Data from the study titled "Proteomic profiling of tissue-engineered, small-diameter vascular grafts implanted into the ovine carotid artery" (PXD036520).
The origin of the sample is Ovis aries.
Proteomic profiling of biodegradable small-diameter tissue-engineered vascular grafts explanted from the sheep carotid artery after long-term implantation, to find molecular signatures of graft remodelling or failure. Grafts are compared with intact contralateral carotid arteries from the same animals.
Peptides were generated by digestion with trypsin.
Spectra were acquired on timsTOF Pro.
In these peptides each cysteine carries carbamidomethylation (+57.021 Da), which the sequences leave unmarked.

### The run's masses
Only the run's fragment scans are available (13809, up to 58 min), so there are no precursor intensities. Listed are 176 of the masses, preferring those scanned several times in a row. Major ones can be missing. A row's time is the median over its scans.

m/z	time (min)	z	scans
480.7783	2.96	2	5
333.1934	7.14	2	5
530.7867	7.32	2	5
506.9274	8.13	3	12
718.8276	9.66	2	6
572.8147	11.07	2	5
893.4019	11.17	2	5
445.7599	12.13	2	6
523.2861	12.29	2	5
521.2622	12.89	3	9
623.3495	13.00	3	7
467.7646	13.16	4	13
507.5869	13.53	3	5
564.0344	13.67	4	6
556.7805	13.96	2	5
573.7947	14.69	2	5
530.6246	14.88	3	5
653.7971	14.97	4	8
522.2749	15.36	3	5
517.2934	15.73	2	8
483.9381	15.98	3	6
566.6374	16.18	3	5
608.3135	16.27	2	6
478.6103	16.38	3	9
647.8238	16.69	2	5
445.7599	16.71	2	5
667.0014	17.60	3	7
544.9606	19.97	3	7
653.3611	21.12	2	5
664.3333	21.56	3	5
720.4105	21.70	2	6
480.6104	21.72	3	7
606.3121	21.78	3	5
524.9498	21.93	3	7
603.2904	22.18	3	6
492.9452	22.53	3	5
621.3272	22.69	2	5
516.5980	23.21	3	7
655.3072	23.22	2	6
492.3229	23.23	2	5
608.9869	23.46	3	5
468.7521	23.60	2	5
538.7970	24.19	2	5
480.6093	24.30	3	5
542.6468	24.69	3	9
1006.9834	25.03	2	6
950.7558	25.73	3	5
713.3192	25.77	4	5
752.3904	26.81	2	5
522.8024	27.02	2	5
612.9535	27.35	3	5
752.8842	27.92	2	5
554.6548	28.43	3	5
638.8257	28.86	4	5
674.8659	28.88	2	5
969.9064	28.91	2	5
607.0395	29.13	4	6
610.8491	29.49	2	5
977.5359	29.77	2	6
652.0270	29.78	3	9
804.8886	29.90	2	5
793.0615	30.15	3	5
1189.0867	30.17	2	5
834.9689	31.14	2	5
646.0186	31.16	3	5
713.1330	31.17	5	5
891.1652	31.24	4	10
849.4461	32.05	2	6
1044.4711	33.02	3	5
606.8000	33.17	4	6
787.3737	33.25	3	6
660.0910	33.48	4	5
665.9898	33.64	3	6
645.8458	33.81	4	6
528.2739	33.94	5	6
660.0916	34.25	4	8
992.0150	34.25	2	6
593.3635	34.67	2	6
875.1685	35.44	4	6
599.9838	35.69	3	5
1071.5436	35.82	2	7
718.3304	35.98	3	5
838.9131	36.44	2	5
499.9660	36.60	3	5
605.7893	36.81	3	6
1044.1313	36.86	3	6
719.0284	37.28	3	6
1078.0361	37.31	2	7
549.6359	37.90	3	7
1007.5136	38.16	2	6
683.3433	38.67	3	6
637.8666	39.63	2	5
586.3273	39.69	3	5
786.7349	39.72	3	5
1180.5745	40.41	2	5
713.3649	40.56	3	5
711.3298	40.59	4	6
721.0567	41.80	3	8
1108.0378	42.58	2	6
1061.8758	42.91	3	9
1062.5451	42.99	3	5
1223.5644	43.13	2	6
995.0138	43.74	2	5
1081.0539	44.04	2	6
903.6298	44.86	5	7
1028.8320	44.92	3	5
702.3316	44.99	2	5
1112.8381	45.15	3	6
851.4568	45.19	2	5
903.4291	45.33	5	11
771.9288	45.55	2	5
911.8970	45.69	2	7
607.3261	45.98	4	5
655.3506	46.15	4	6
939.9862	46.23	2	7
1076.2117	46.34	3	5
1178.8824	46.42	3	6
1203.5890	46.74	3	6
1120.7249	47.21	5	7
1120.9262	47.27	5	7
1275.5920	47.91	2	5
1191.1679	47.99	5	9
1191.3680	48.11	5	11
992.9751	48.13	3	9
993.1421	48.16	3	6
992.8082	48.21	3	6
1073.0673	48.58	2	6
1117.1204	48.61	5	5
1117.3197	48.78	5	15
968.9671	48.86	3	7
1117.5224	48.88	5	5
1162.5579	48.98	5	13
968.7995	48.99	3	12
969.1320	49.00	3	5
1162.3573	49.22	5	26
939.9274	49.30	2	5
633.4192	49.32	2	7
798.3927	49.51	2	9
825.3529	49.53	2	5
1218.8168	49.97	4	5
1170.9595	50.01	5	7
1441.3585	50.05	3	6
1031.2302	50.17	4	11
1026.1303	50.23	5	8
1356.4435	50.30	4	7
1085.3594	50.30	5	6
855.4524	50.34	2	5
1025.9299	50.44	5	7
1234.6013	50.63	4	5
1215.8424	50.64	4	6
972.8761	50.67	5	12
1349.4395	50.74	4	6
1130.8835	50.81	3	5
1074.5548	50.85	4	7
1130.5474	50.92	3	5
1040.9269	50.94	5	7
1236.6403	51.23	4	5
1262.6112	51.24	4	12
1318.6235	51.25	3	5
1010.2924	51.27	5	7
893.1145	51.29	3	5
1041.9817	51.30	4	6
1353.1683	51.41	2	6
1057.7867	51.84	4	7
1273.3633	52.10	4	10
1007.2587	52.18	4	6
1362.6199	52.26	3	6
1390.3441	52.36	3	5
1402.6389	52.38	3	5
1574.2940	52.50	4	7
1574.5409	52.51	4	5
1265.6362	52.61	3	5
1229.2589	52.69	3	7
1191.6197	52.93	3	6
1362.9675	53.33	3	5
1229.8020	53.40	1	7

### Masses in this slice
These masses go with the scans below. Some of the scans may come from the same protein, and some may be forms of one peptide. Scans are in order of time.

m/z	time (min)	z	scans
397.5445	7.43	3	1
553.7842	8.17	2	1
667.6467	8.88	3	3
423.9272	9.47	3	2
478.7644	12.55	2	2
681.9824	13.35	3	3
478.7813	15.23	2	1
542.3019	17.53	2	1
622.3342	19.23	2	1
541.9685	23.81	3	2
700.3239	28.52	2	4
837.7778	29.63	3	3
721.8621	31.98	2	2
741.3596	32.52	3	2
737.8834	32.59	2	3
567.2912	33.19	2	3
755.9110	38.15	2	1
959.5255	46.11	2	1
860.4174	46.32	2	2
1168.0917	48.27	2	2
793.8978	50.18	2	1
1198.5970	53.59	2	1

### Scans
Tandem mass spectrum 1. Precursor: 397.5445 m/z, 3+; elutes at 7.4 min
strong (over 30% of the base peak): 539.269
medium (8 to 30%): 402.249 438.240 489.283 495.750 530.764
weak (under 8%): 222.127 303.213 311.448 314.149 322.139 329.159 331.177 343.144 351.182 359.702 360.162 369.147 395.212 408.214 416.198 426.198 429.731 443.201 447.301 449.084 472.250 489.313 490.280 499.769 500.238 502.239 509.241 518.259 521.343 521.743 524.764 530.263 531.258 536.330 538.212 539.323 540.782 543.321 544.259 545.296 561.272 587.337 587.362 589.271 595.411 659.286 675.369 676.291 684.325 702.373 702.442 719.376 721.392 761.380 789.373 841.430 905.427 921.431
Peptide candidates:
* LSDRTESLNR (0.99)
Annotation:
- y3, 402.25
- y4, 489.28
- y6, 719.38
- y7 2+, 438.24
- y8 2+, 495.75
- y9 2+, 539.27
- b4, 472.25
- b7, 789.37
- y6-H2O 2+, 351.18
- y7-NH3 2+, 429.73
- y9-H2O 2+, 530.26
- y9-NH3 2+, 530.76
- b6-H2O, 684.33
- b9-NH3 2+, 500.24
- a7, 761.38

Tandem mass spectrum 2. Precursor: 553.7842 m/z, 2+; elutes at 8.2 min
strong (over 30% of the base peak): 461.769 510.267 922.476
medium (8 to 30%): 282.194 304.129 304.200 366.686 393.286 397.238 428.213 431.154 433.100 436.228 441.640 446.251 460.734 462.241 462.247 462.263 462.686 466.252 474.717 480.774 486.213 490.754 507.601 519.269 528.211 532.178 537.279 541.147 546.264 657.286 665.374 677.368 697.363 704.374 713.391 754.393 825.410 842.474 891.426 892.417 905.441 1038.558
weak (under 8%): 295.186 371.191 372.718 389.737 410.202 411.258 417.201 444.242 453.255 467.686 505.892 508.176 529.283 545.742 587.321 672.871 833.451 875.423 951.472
Peptide candidates:
* SPPAGPARPGAE (0.99)
Annotation:
- y5, 529.28
- y7, 697.36
- y8, 754.39
- y9, 825.41
- y10, 922.48
- y11 2+, 510.27
- b5, 410.20
- y10-NH3, 905.44
- b10-NH3 2+, 436.23

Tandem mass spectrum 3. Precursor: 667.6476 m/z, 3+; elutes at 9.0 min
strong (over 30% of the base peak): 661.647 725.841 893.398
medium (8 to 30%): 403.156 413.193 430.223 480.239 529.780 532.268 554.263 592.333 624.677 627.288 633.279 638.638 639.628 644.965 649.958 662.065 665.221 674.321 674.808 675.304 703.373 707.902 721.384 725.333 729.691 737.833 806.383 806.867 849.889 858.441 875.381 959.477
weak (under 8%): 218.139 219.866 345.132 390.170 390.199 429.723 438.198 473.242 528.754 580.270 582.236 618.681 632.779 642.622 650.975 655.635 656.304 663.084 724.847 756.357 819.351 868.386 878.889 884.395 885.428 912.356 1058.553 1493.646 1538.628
Peptide candidates:
* SKSSYTCEVTHEGSTVTK (0.99)
Annotation:
- y6, 592.33
- y7, 721.38
- y8, 858.44
- y8 2+, 429.72
- y9, 959.48
- y9 2+, 480.24
- y10, 1058.55
- y10 2+, 529.78
- y12 2+, 674.32
- y13 2+, 724.85
- y14 2+, 806.38
- y15 2+, 849.89
- y16 2+, 893.40
- y17 3+, 638.64
- b4, 390.20
- y7-H2O, 703.37
- y16-H2O 2+, 884.40
- b15-NH3 2+, 819.35
- b16-H2O 2+, 868.39
- precursor-H2O 3+, 661.65

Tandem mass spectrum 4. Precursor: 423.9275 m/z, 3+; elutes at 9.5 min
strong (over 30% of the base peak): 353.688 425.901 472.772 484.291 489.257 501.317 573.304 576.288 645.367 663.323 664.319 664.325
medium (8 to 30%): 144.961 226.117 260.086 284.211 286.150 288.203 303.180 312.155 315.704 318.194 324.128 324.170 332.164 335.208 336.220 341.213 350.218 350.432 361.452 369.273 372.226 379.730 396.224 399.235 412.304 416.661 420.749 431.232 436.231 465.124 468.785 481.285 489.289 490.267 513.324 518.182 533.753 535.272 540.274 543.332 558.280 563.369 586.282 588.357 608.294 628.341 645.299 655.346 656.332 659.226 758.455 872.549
Peptide candidates:
* GKNVLINKDIR (0.90)
Annotation:
- y2, 288.20
- y5, 645.37
- y6, 758.46
- y6 2+, 379.73
- b4, 399.24
- y5-NH3, 628.34

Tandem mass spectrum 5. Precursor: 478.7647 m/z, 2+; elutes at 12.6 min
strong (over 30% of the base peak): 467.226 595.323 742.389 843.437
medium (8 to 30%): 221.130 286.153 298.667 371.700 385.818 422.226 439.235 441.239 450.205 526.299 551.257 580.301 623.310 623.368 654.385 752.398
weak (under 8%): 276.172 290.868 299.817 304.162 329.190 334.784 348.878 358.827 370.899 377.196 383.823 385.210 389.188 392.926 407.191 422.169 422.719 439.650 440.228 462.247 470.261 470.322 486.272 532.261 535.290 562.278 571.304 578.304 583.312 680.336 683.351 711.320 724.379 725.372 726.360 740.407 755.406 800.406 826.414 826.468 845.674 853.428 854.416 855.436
Peptide candidates:
* LTFKYER (0.99)
Annotation:
- y2, 304.16
- y3, 467.23
- y4, 595.32
- y5, 742.39
- y5 2+, 371.70
- y6, 843.44
- y6 2+, 422.23
- y2-H2O, 286.15
- y5-H2O, 724.38
- y6-NH3, 826.41
- internal FK, 276.17
- internal FKY, 439.24

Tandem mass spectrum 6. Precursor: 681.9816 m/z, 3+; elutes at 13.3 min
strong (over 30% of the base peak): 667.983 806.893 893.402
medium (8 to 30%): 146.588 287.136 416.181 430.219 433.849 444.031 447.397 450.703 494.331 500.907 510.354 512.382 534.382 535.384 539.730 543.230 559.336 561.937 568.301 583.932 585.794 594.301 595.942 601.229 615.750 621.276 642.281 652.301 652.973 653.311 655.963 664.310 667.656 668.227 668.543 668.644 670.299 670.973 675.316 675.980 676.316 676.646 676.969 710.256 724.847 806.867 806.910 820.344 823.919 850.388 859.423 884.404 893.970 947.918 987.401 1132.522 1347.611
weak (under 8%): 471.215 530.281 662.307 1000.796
Peptide candidates:
* (+43.01)-SKSSYTCEVTHEGSTVTK (0.15)
* SK(+43.01)SSYTCEVTHEGSTVTK (0.15)
The fragments leave the site open.
Annotation, taking the likeliest candidate:
- y11 2+, 594.30
- y12, 1347.61
- y13 2+, 724.85
- y16 2+, 893.40
- b9 2+, 543.23
- y11-NH3 2+, 585.79
- y16-H2O 2+, 884.40
- b4-NH3, 416.18
- precursor-H2O 3+, 675.98
- precursor-NH3 3+, 676.32
- precursor-NH3 3+ M+1, 676.65

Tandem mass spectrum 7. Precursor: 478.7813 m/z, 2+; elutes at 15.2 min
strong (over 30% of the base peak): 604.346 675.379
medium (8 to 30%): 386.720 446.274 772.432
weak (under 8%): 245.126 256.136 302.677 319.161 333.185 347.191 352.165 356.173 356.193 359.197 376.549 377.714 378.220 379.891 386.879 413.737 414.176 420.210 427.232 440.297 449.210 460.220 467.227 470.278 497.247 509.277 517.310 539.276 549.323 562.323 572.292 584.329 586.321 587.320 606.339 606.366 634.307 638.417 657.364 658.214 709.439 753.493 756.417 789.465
Peptide candidates:
* LAPASALSAR (0.99)
Annotation:
- y3, 333.19
- y4, 446.27
- y5, 517.31
- y6, 604.35
- y6 2+, 302.68
- y7, 675.38
- y8, 772.43
- y8 2+, 386.72
- y6-NH3, 587.32
- y7-H2O, 657.36
- y8-H2O 2+, 377.71
- b7-H2O, 606.37

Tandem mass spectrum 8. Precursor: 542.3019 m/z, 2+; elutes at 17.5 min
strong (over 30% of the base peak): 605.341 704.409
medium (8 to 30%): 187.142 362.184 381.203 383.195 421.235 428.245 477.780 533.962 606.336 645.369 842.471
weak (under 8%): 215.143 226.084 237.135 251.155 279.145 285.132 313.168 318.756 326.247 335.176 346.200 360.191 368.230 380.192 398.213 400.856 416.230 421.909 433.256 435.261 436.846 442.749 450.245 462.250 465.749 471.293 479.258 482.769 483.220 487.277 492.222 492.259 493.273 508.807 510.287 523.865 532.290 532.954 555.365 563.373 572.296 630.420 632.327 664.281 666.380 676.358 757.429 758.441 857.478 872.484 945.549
Peptide candidates:
* ELHVLYGPR (0.99)
Annotation:
- y4, 492.26
- y5, 605.34
- y6, 704.41
- y7 2+, 421.24
- y8 2+, 477.78
- b3, 380.19
- b4, 479.26
- b3-H2O, 362.18
- a2, 215.14
- internal HV, 237.14

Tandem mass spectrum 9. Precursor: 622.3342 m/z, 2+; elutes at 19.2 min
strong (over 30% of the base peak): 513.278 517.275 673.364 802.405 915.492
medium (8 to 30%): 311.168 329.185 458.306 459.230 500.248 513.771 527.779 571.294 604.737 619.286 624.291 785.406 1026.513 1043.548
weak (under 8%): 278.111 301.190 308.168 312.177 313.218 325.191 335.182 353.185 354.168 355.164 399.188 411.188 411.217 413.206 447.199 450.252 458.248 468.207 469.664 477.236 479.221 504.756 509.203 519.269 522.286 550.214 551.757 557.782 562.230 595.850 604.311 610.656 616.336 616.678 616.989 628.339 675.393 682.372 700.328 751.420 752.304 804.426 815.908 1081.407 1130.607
Peptide candidates:
* LSQLEGVNVER (0.99)
Annotation:
- y4, 517.28
- y5, 616.34
- y6, 673.36
- y7, 802.41
- y8, 915.49
- y8 2+, 458.25
- y9, 1043.55
- y9 2+, 522.29
- b3, 329.19
- b6, 628.34
- y4-NH3, 500.25
- y9-NH3, 1026.51
- y9-H2O 2+, 513.28
- y9-NH3 2+, 513.77
- b3-H2O, 311.17
- a3, 301.19

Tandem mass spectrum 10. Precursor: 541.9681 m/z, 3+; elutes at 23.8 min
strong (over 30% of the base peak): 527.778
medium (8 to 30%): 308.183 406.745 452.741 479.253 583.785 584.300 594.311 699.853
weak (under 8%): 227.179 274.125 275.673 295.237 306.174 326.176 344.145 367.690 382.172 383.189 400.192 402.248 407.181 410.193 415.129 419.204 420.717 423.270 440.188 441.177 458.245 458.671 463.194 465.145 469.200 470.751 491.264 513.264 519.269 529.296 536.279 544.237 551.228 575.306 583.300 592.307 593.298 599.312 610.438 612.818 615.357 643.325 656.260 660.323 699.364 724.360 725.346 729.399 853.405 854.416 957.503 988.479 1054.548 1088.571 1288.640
Peptide candidates:
* ILLTEPPMNPTKNR (0.90)
Annotation:
- y5, 615.36
- y5 2+, 308.18
- y6, 729.40
- y8, 957.50
- y8 2+, 479.25
- y9, 1054.55
- y9 2+, 527.78
- y10 2+, 592.31
- y12 2+, 699.36
- b2, 227.18
- y9-NH3 2+, 519.27
- y10-H2O 2+, 583.30
- y10-NH3 2+, 583.79
- b10-H2O, 1088.57

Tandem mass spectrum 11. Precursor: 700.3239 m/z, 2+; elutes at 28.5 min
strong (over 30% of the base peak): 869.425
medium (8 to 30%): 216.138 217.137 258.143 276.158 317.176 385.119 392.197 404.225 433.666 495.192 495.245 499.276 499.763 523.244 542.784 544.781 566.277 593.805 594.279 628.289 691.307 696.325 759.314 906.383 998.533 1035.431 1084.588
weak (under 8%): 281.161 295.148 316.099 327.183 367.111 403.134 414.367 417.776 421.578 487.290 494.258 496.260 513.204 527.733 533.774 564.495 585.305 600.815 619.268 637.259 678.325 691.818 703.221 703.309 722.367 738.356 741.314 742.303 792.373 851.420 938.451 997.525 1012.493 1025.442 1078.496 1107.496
Peptide candidates:
* SKACFGAENLM(+15.99)R (0.35)
Annotation:
- y5, 678.33
- b2, 216.14
- b5, 594.28
- b10, 1078.50
- a5, 566.28
- precursor-NH3 2+, 691.82

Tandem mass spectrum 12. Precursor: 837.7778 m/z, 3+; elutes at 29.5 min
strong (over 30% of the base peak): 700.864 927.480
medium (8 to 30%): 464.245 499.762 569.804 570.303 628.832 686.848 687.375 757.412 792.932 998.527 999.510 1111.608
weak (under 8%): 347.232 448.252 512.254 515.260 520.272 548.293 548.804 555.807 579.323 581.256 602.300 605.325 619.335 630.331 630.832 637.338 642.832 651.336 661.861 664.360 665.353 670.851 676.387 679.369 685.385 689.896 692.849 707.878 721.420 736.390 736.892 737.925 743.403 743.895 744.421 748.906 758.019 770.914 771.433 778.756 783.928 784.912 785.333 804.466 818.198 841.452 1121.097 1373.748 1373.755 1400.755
Peptide candidates: no peptide assigned

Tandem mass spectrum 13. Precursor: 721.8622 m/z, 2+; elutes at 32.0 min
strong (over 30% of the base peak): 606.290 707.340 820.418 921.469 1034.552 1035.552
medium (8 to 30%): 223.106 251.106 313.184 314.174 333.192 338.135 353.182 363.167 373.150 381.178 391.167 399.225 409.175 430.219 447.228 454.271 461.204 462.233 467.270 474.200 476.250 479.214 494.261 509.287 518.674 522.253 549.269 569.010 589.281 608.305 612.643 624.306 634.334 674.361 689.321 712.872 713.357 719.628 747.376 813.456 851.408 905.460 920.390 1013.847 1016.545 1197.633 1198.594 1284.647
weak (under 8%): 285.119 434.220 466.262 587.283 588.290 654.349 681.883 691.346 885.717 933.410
Peptide candidates:
* ASSYLTLTGSEWK (0.99)
Annotation:
- y2, 333.19
- y3, 462.23
- y4, 549.27
- y5, 606.29
- y6, 707.34
- y7, 820.42
- y8, 921.47
- y9, 1034.55
- y10, 1197.63
- y11, 1284.65
- b4, 409.18
- b5, 522.25
- y6-H2O, 689.32
- y9-H2O, 1016.55
- b4-H2O, 391.17
- a4, 381.18
- a5, 494.26
- precursor-NH3 2+, 713.36
- internal SSY, 338.14
- y9 M+1, 1035.55

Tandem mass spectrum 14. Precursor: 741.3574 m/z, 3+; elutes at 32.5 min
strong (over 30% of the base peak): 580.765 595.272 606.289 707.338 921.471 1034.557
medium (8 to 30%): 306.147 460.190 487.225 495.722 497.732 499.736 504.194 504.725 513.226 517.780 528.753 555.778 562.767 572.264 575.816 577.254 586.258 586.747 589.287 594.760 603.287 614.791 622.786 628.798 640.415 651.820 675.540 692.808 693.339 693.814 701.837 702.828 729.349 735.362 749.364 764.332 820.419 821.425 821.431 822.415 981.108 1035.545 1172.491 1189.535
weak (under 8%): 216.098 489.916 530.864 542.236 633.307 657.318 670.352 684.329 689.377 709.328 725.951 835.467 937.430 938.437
Relative to scan 13, the neutral mass is about 779.34 Da heavier. Recurring here: that scan's y5, y6, y7, y8 and y9.
Peptide candidates:
* QSN(+0.98)SKYAASSYLTLTGSEWK (0.70)
* Q(+0.98)SNSKYAASSYLTLTGSEWK (0.10)
The fragments leave the site open.
Annotation, taking the likeliest candidate:
- y5, 606.29
- y6, 707.34
- y7, 820.42
- y8, 921.47
- y9, 1034.56
- y9 2+, 517.78
- b2, 216.10
- b6, 709.33
- b9, 938.44
- b10 2+, 513.23
- b11 2+, 594.76
- b13 2+, 701.84
- b10-NH3 2+, 504.73
- b11-NH3 2+, 586.26
- b14-H2O 2+, 749.36
- precursor-H2O 3+, 735.36
- internal YAA, 306.15

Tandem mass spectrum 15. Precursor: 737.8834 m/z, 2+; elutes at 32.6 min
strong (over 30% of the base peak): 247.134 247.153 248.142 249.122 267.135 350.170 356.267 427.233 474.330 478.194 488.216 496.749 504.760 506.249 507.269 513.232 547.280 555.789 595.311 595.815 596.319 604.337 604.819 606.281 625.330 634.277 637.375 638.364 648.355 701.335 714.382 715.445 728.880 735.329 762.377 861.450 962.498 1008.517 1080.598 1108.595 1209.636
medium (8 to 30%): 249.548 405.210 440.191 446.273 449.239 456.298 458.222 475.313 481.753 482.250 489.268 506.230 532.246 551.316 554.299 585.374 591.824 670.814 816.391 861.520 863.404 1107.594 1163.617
Peptide candidates:
* VFKVYNEAGVTFT (0.90)
Annotation:
- y2, 267.14
- y6, 595.31
- b5, 637.38
- b9, 1008.52
- b9 2+, 504.76
- b10, 1107.59
- b10 2+, 554.30
- b11 2+, 604.82
- y2-H2O, 249.12
- y3-H2O, 350.17
- y4-H2O, 449.24
- b4-H2O, 456.30
- b11-H2O 2+, 595.82
- precursor-H2O 2+, 728.88
- internal YNEA, 478.19
- internal VYNE, 506.23
- b10 M+1, 1108.60

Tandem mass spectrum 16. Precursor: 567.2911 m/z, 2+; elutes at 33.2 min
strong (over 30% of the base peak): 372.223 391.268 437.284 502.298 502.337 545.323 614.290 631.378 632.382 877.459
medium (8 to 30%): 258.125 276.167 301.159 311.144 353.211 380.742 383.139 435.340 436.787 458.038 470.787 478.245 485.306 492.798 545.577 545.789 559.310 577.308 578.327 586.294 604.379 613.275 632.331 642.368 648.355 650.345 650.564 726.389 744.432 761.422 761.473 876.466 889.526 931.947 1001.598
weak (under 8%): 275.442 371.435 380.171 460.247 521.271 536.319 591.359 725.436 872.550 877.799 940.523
Peptide candidates:
* AWDIAVATMR (0.90)
Annotation:
- y4, 478.25
- y5, 577.31
- y6, 648.36
- y7, 761.42
- y8, 876.47
- b2, 258.13
- y5-H2O, 559.31

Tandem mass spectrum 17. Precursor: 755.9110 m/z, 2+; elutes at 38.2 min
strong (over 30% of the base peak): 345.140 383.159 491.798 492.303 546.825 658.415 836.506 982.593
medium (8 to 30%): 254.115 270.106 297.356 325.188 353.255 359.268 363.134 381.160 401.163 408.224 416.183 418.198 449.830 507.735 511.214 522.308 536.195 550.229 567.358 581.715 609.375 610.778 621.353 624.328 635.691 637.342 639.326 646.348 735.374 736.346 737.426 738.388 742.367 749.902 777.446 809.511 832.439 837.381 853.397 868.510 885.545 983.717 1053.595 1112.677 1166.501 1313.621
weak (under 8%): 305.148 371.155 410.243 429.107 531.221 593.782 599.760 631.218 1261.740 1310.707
Peptide candidates:
* (+42.01)-AASEQPQVGELLVK (0.90)
Annotation:
- y3, 359.27
- y6, 658.42
- y8, 885.55
- y9, 982.59
- y9 2+, 491.80
- b4, 401.16
- b8, 853.40
- y8-NH3, 868.51
- y10-H2O 2+, 546.83
- b3-H2O, 254.12
- b4-H2O, 383.16
- b5-H2O, 511.21
- internal PQV, 325.19
- internal SEQ, 345.14
- y9 2+ M+1, 492.30

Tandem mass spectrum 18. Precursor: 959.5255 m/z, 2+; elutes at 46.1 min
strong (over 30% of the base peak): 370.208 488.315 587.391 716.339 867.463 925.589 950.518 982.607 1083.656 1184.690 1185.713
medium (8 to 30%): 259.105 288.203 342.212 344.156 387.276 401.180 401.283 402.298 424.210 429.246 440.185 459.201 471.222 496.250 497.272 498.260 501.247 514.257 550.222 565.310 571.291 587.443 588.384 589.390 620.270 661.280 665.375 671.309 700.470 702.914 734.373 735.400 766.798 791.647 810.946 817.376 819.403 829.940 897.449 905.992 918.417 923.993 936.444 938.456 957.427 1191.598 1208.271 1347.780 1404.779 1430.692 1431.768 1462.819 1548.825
Peptide candidates:
* ALGGASGGYTTGPGALVSLLR (0.99)
Annotation:
- y2, 288.20
- y3, 401.28
- y4, 488.32
- y5, 587.39
- y6, 700.47
- y9, 925.59
- y10, 982.61
- y11, 1083.66
- y12, 1184.69
- y13, 1347.78
- y14, 1404.78
- y16, 1548.83
- y19 2+, 867.46
- y20 2+, 923.99
- b5, 370.21
- b7, 514.26
- b8, 571.29
- b11, 936.44
- y13-H2O 2+, 665.38
- y18-H2O 2+, 829.94
- b7-H2O, 496.25
- b9-H2O, 716.34
- b10-H2O, 817.38
- b11-H2O, 918.42
- a5, 342.21
- precursor-H2O 2+, 950.52

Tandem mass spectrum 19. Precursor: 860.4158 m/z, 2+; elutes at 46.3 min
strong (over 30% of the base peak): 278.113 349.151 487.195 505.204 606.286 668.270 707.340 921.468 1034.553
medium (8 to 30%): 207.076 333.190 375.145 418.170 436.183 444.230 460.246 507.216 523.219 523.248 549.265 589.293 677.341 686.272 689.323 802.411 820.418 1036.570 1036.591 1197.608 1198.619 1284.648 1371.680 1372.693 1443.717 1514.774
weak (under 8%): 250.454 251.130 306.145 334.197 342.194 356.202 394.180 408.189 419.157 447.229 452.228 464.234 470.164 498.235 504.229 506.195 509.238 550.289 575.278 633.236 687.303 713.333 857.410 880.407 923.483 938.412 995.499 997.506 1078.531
Compared with scan 13, this peptide measures about 277.11 Da heavier. Recurring here: that scan's y4, y5, y6, y7, y8, y9, y10 and y11. Moved by the same mass: that scan's b4 to 686.27 (b6 here).
Peptide candidates:
* (+43.01)-YAASSYLTLTGSEWK (0.90)
Annotation:
- y2, 333.19
- y4, 549.27
- y5, 606.29
- y6, 707.34
- y7, 820.42
- y8, 921.47
- y9, 1034.55
- y10, 1197.61
- y11, 1284.65
- y12, 1371.68
- b1, 207.08
- b2, 278.11
- b3, 349.15
- b4, 436.18
- b5, 523.22
- b6, 686.27
- y3-H2O, 444.23
- y6-H2O, 689.32
- y7-H2O, 802.41
- y8-H2O 2+, 452.23
- y12-H2O 2+, 677.34
- b4-H2O, 418.17
- b5-H2O, 505.20
- b6-H2O, 668.27
- a4, 408.19
- y10 M+1, 1198.62
- y12 M+1, 1372.69

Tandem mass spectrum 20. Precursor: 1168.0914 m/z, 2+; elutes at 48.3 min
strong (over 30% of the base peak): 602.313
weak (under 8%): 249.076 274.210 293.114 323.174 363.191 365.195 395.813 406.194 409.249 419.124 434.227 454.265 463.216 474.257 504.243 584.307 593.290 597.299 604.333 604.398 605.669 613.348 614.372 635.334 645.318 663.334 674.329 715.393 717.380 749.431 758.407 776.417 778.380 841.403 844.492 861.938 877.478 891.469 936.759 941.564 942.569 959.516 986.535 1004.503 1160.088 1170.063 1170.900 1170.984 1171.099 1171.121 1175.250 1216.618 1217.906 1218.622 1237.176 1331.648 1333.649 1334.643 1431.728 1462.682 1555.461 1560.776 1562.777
Peptide candidates:
* IYEGSILEVDCDILIPAASEK (0.99)
Annotation:
- y3, 363.19
- y4, 434.23
- y6, 602.31
- y7, 715.39
- y9, 941.56
- y11, 1216.62
- y12, 1331.65
- b3, 406.19
- b4, 463.22
- b6, 663.33
- b7, 776.42
- y6-H2O, 584.31
- b6-H2O, 645.32
- b7-H2O, 758.41
- b9-H2O, 986.54
- a6, 635.33
- internal YE, 293.11

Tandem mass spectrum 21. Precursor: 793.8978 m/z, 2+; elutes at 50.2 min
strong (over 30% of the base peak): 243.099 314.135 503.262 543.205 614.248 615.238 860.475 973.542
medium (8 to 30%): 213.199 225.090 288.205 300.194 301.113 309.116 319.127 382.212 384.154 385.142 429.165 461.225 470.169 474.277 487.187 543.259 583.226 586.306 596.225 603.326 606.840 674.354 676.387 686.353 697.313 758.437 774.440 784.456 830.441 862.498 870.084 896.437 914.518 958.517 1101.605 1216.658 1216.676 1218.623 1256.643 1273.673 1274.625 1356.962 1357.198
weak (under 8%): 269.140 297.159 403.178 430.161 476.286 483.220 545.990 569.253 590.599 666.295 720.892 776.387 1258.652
Peptide candidates:
* (+42.01)-AEAGDGALSVAEWLR (0.99)
Annotation:
- y2, 288.21
- y3, 474.28
- y4, 603.33
- y5, 674.35
- y7, 860.48
- y8, 973.54
- y10, 1101.61
- y12, 1273.67
- b2, 243.10
- b3, 314.14
- b6, 543.21
- b7, 614.25
- y4-NH3, 586.31
- y12-NH3, 1256.64
- b2-H2O, 225.09
- b7-H2O, 596.23
- internal LSV, 300.19
- internal AGDG, 301.11

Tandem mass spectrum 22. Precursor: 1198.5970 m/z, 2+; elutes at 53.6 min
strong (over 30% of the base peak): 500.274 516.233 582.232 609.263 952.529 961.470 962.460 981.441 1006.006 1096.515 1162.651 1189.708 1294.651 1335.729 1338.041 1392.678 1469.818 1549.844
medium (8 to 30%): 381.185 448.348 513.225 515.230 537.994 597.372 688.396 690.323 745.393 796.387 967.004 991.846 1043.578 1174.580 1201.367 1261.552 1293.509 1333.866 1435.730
Peptide candidates:
* SGTTWVSEILDLIYQEGDLEK (0.50)
Annotation:
- y6, 690.32
- y8, 981.44
- y12, 1435.73
- b9, 961.47
- b5-H2O, 515.23

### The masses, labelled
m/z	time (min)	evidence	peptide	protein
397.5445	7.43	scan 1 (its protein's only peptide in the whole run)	LSDRTESLNR	LSP1 (rests on one peptide)
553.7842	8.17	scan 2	SPPAGPARPGAE	RENBP
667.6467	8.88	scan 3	SKSSYTCEVTHEGSTVTK	Ig-like domain-containing protein (A0A836CU14)
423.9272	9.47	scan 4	GKNVLINKDIR	Calreticulin (A0A6P7E595)
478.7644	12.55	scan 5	LTFKYER	GLUD1
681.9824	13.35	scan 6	(+43.01)-SKSSYTCEVTHEGSTVTK (only a guess)	Ig-like domain-containing protein (A0A836CU14), if the peptide is right
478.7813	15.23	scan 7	LAPASALSAR	RENBP
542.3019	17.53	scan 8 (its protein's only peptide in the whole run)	ELHVLYGPR	Intercellular adhesion molecule 1 (A0A836D1L7) (rests on one peptide)
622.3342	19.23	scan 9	LSQLEGVNVER	VPS35
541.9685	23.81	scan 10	ILLTEPPMNPTKNR	ACTR2
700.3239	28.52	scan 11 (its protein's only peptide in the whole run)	SKACFGAENLM(+15.99)R (only a guess)	GNL3L, if the peptide is right (rests on one peptide)
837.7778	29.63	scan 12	unlabelled	-
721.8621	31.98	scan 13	ASSYLTLTGSEWK	Ig-like domain-containing protein (A0A836CU14)
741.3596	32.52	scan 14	QSN(+0.98)SKYAASSYLTLTGSEWK (site uncertain)	Ig-like domain-containing protein (A0A836CU14)
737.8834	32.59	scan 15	VFKVYNEAGVTFT	GLUD1
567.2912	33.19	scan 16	AWDIAVATMR	FKBP4
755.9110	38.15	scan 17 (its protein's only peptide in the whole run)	(+42.01)-AASEQPQVGELLVK	Galactokinase (A0A6P3YP77) (rests on one peptide)
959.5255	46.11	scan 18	ALGGASGGYTTGPGALVSLLR	2-amino-3-ketobutyrate coenzyme A ligase, mitochondrial (A0A836D8E6)
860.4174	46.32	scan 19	(+43.01)-YAASSYLTLTGSEWK	Ig-like domain-containing protein (A0A836CU14)
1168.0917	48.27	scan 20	IYEGSILEVDCDILIPAASEK	GLUD1
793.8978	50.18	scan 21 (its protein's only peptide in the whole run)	(+42.01)-AEAGDGALSVAEWLR	Arf-GAP with Rho-GAP domain, ANK repeat and PH domain-containing protein 1 (A0A836A062) (rests on one peptide)
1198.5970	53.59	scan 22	SGTTWVSEILDLIYQEGDLEK (uncertain)	Sulfotransferase (A0A6P3T5T9), if the peptide is right

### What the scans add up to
- Scans 2 and 7: 2 peptides of Renin binding protein (RENBP, A0AC11CIR3). These scans cover residues 411-432 of its 432 residues.
- Scans 3, 13, 14 and 19: 4 peptides of Ig-like domain-containing protein (JEQ12_007521, A0A836CU14). These scans cover residues 410-447 of its 455 residues. Scan 6 may belong here too.
- Scans 5, 15 and 20: 3 peptides of Glutamate dehydrogenase 1 (GLUD1, A0AC11CRH7). These scans cover residues 369-389, 457-463 and 549-561 of its 561 residues.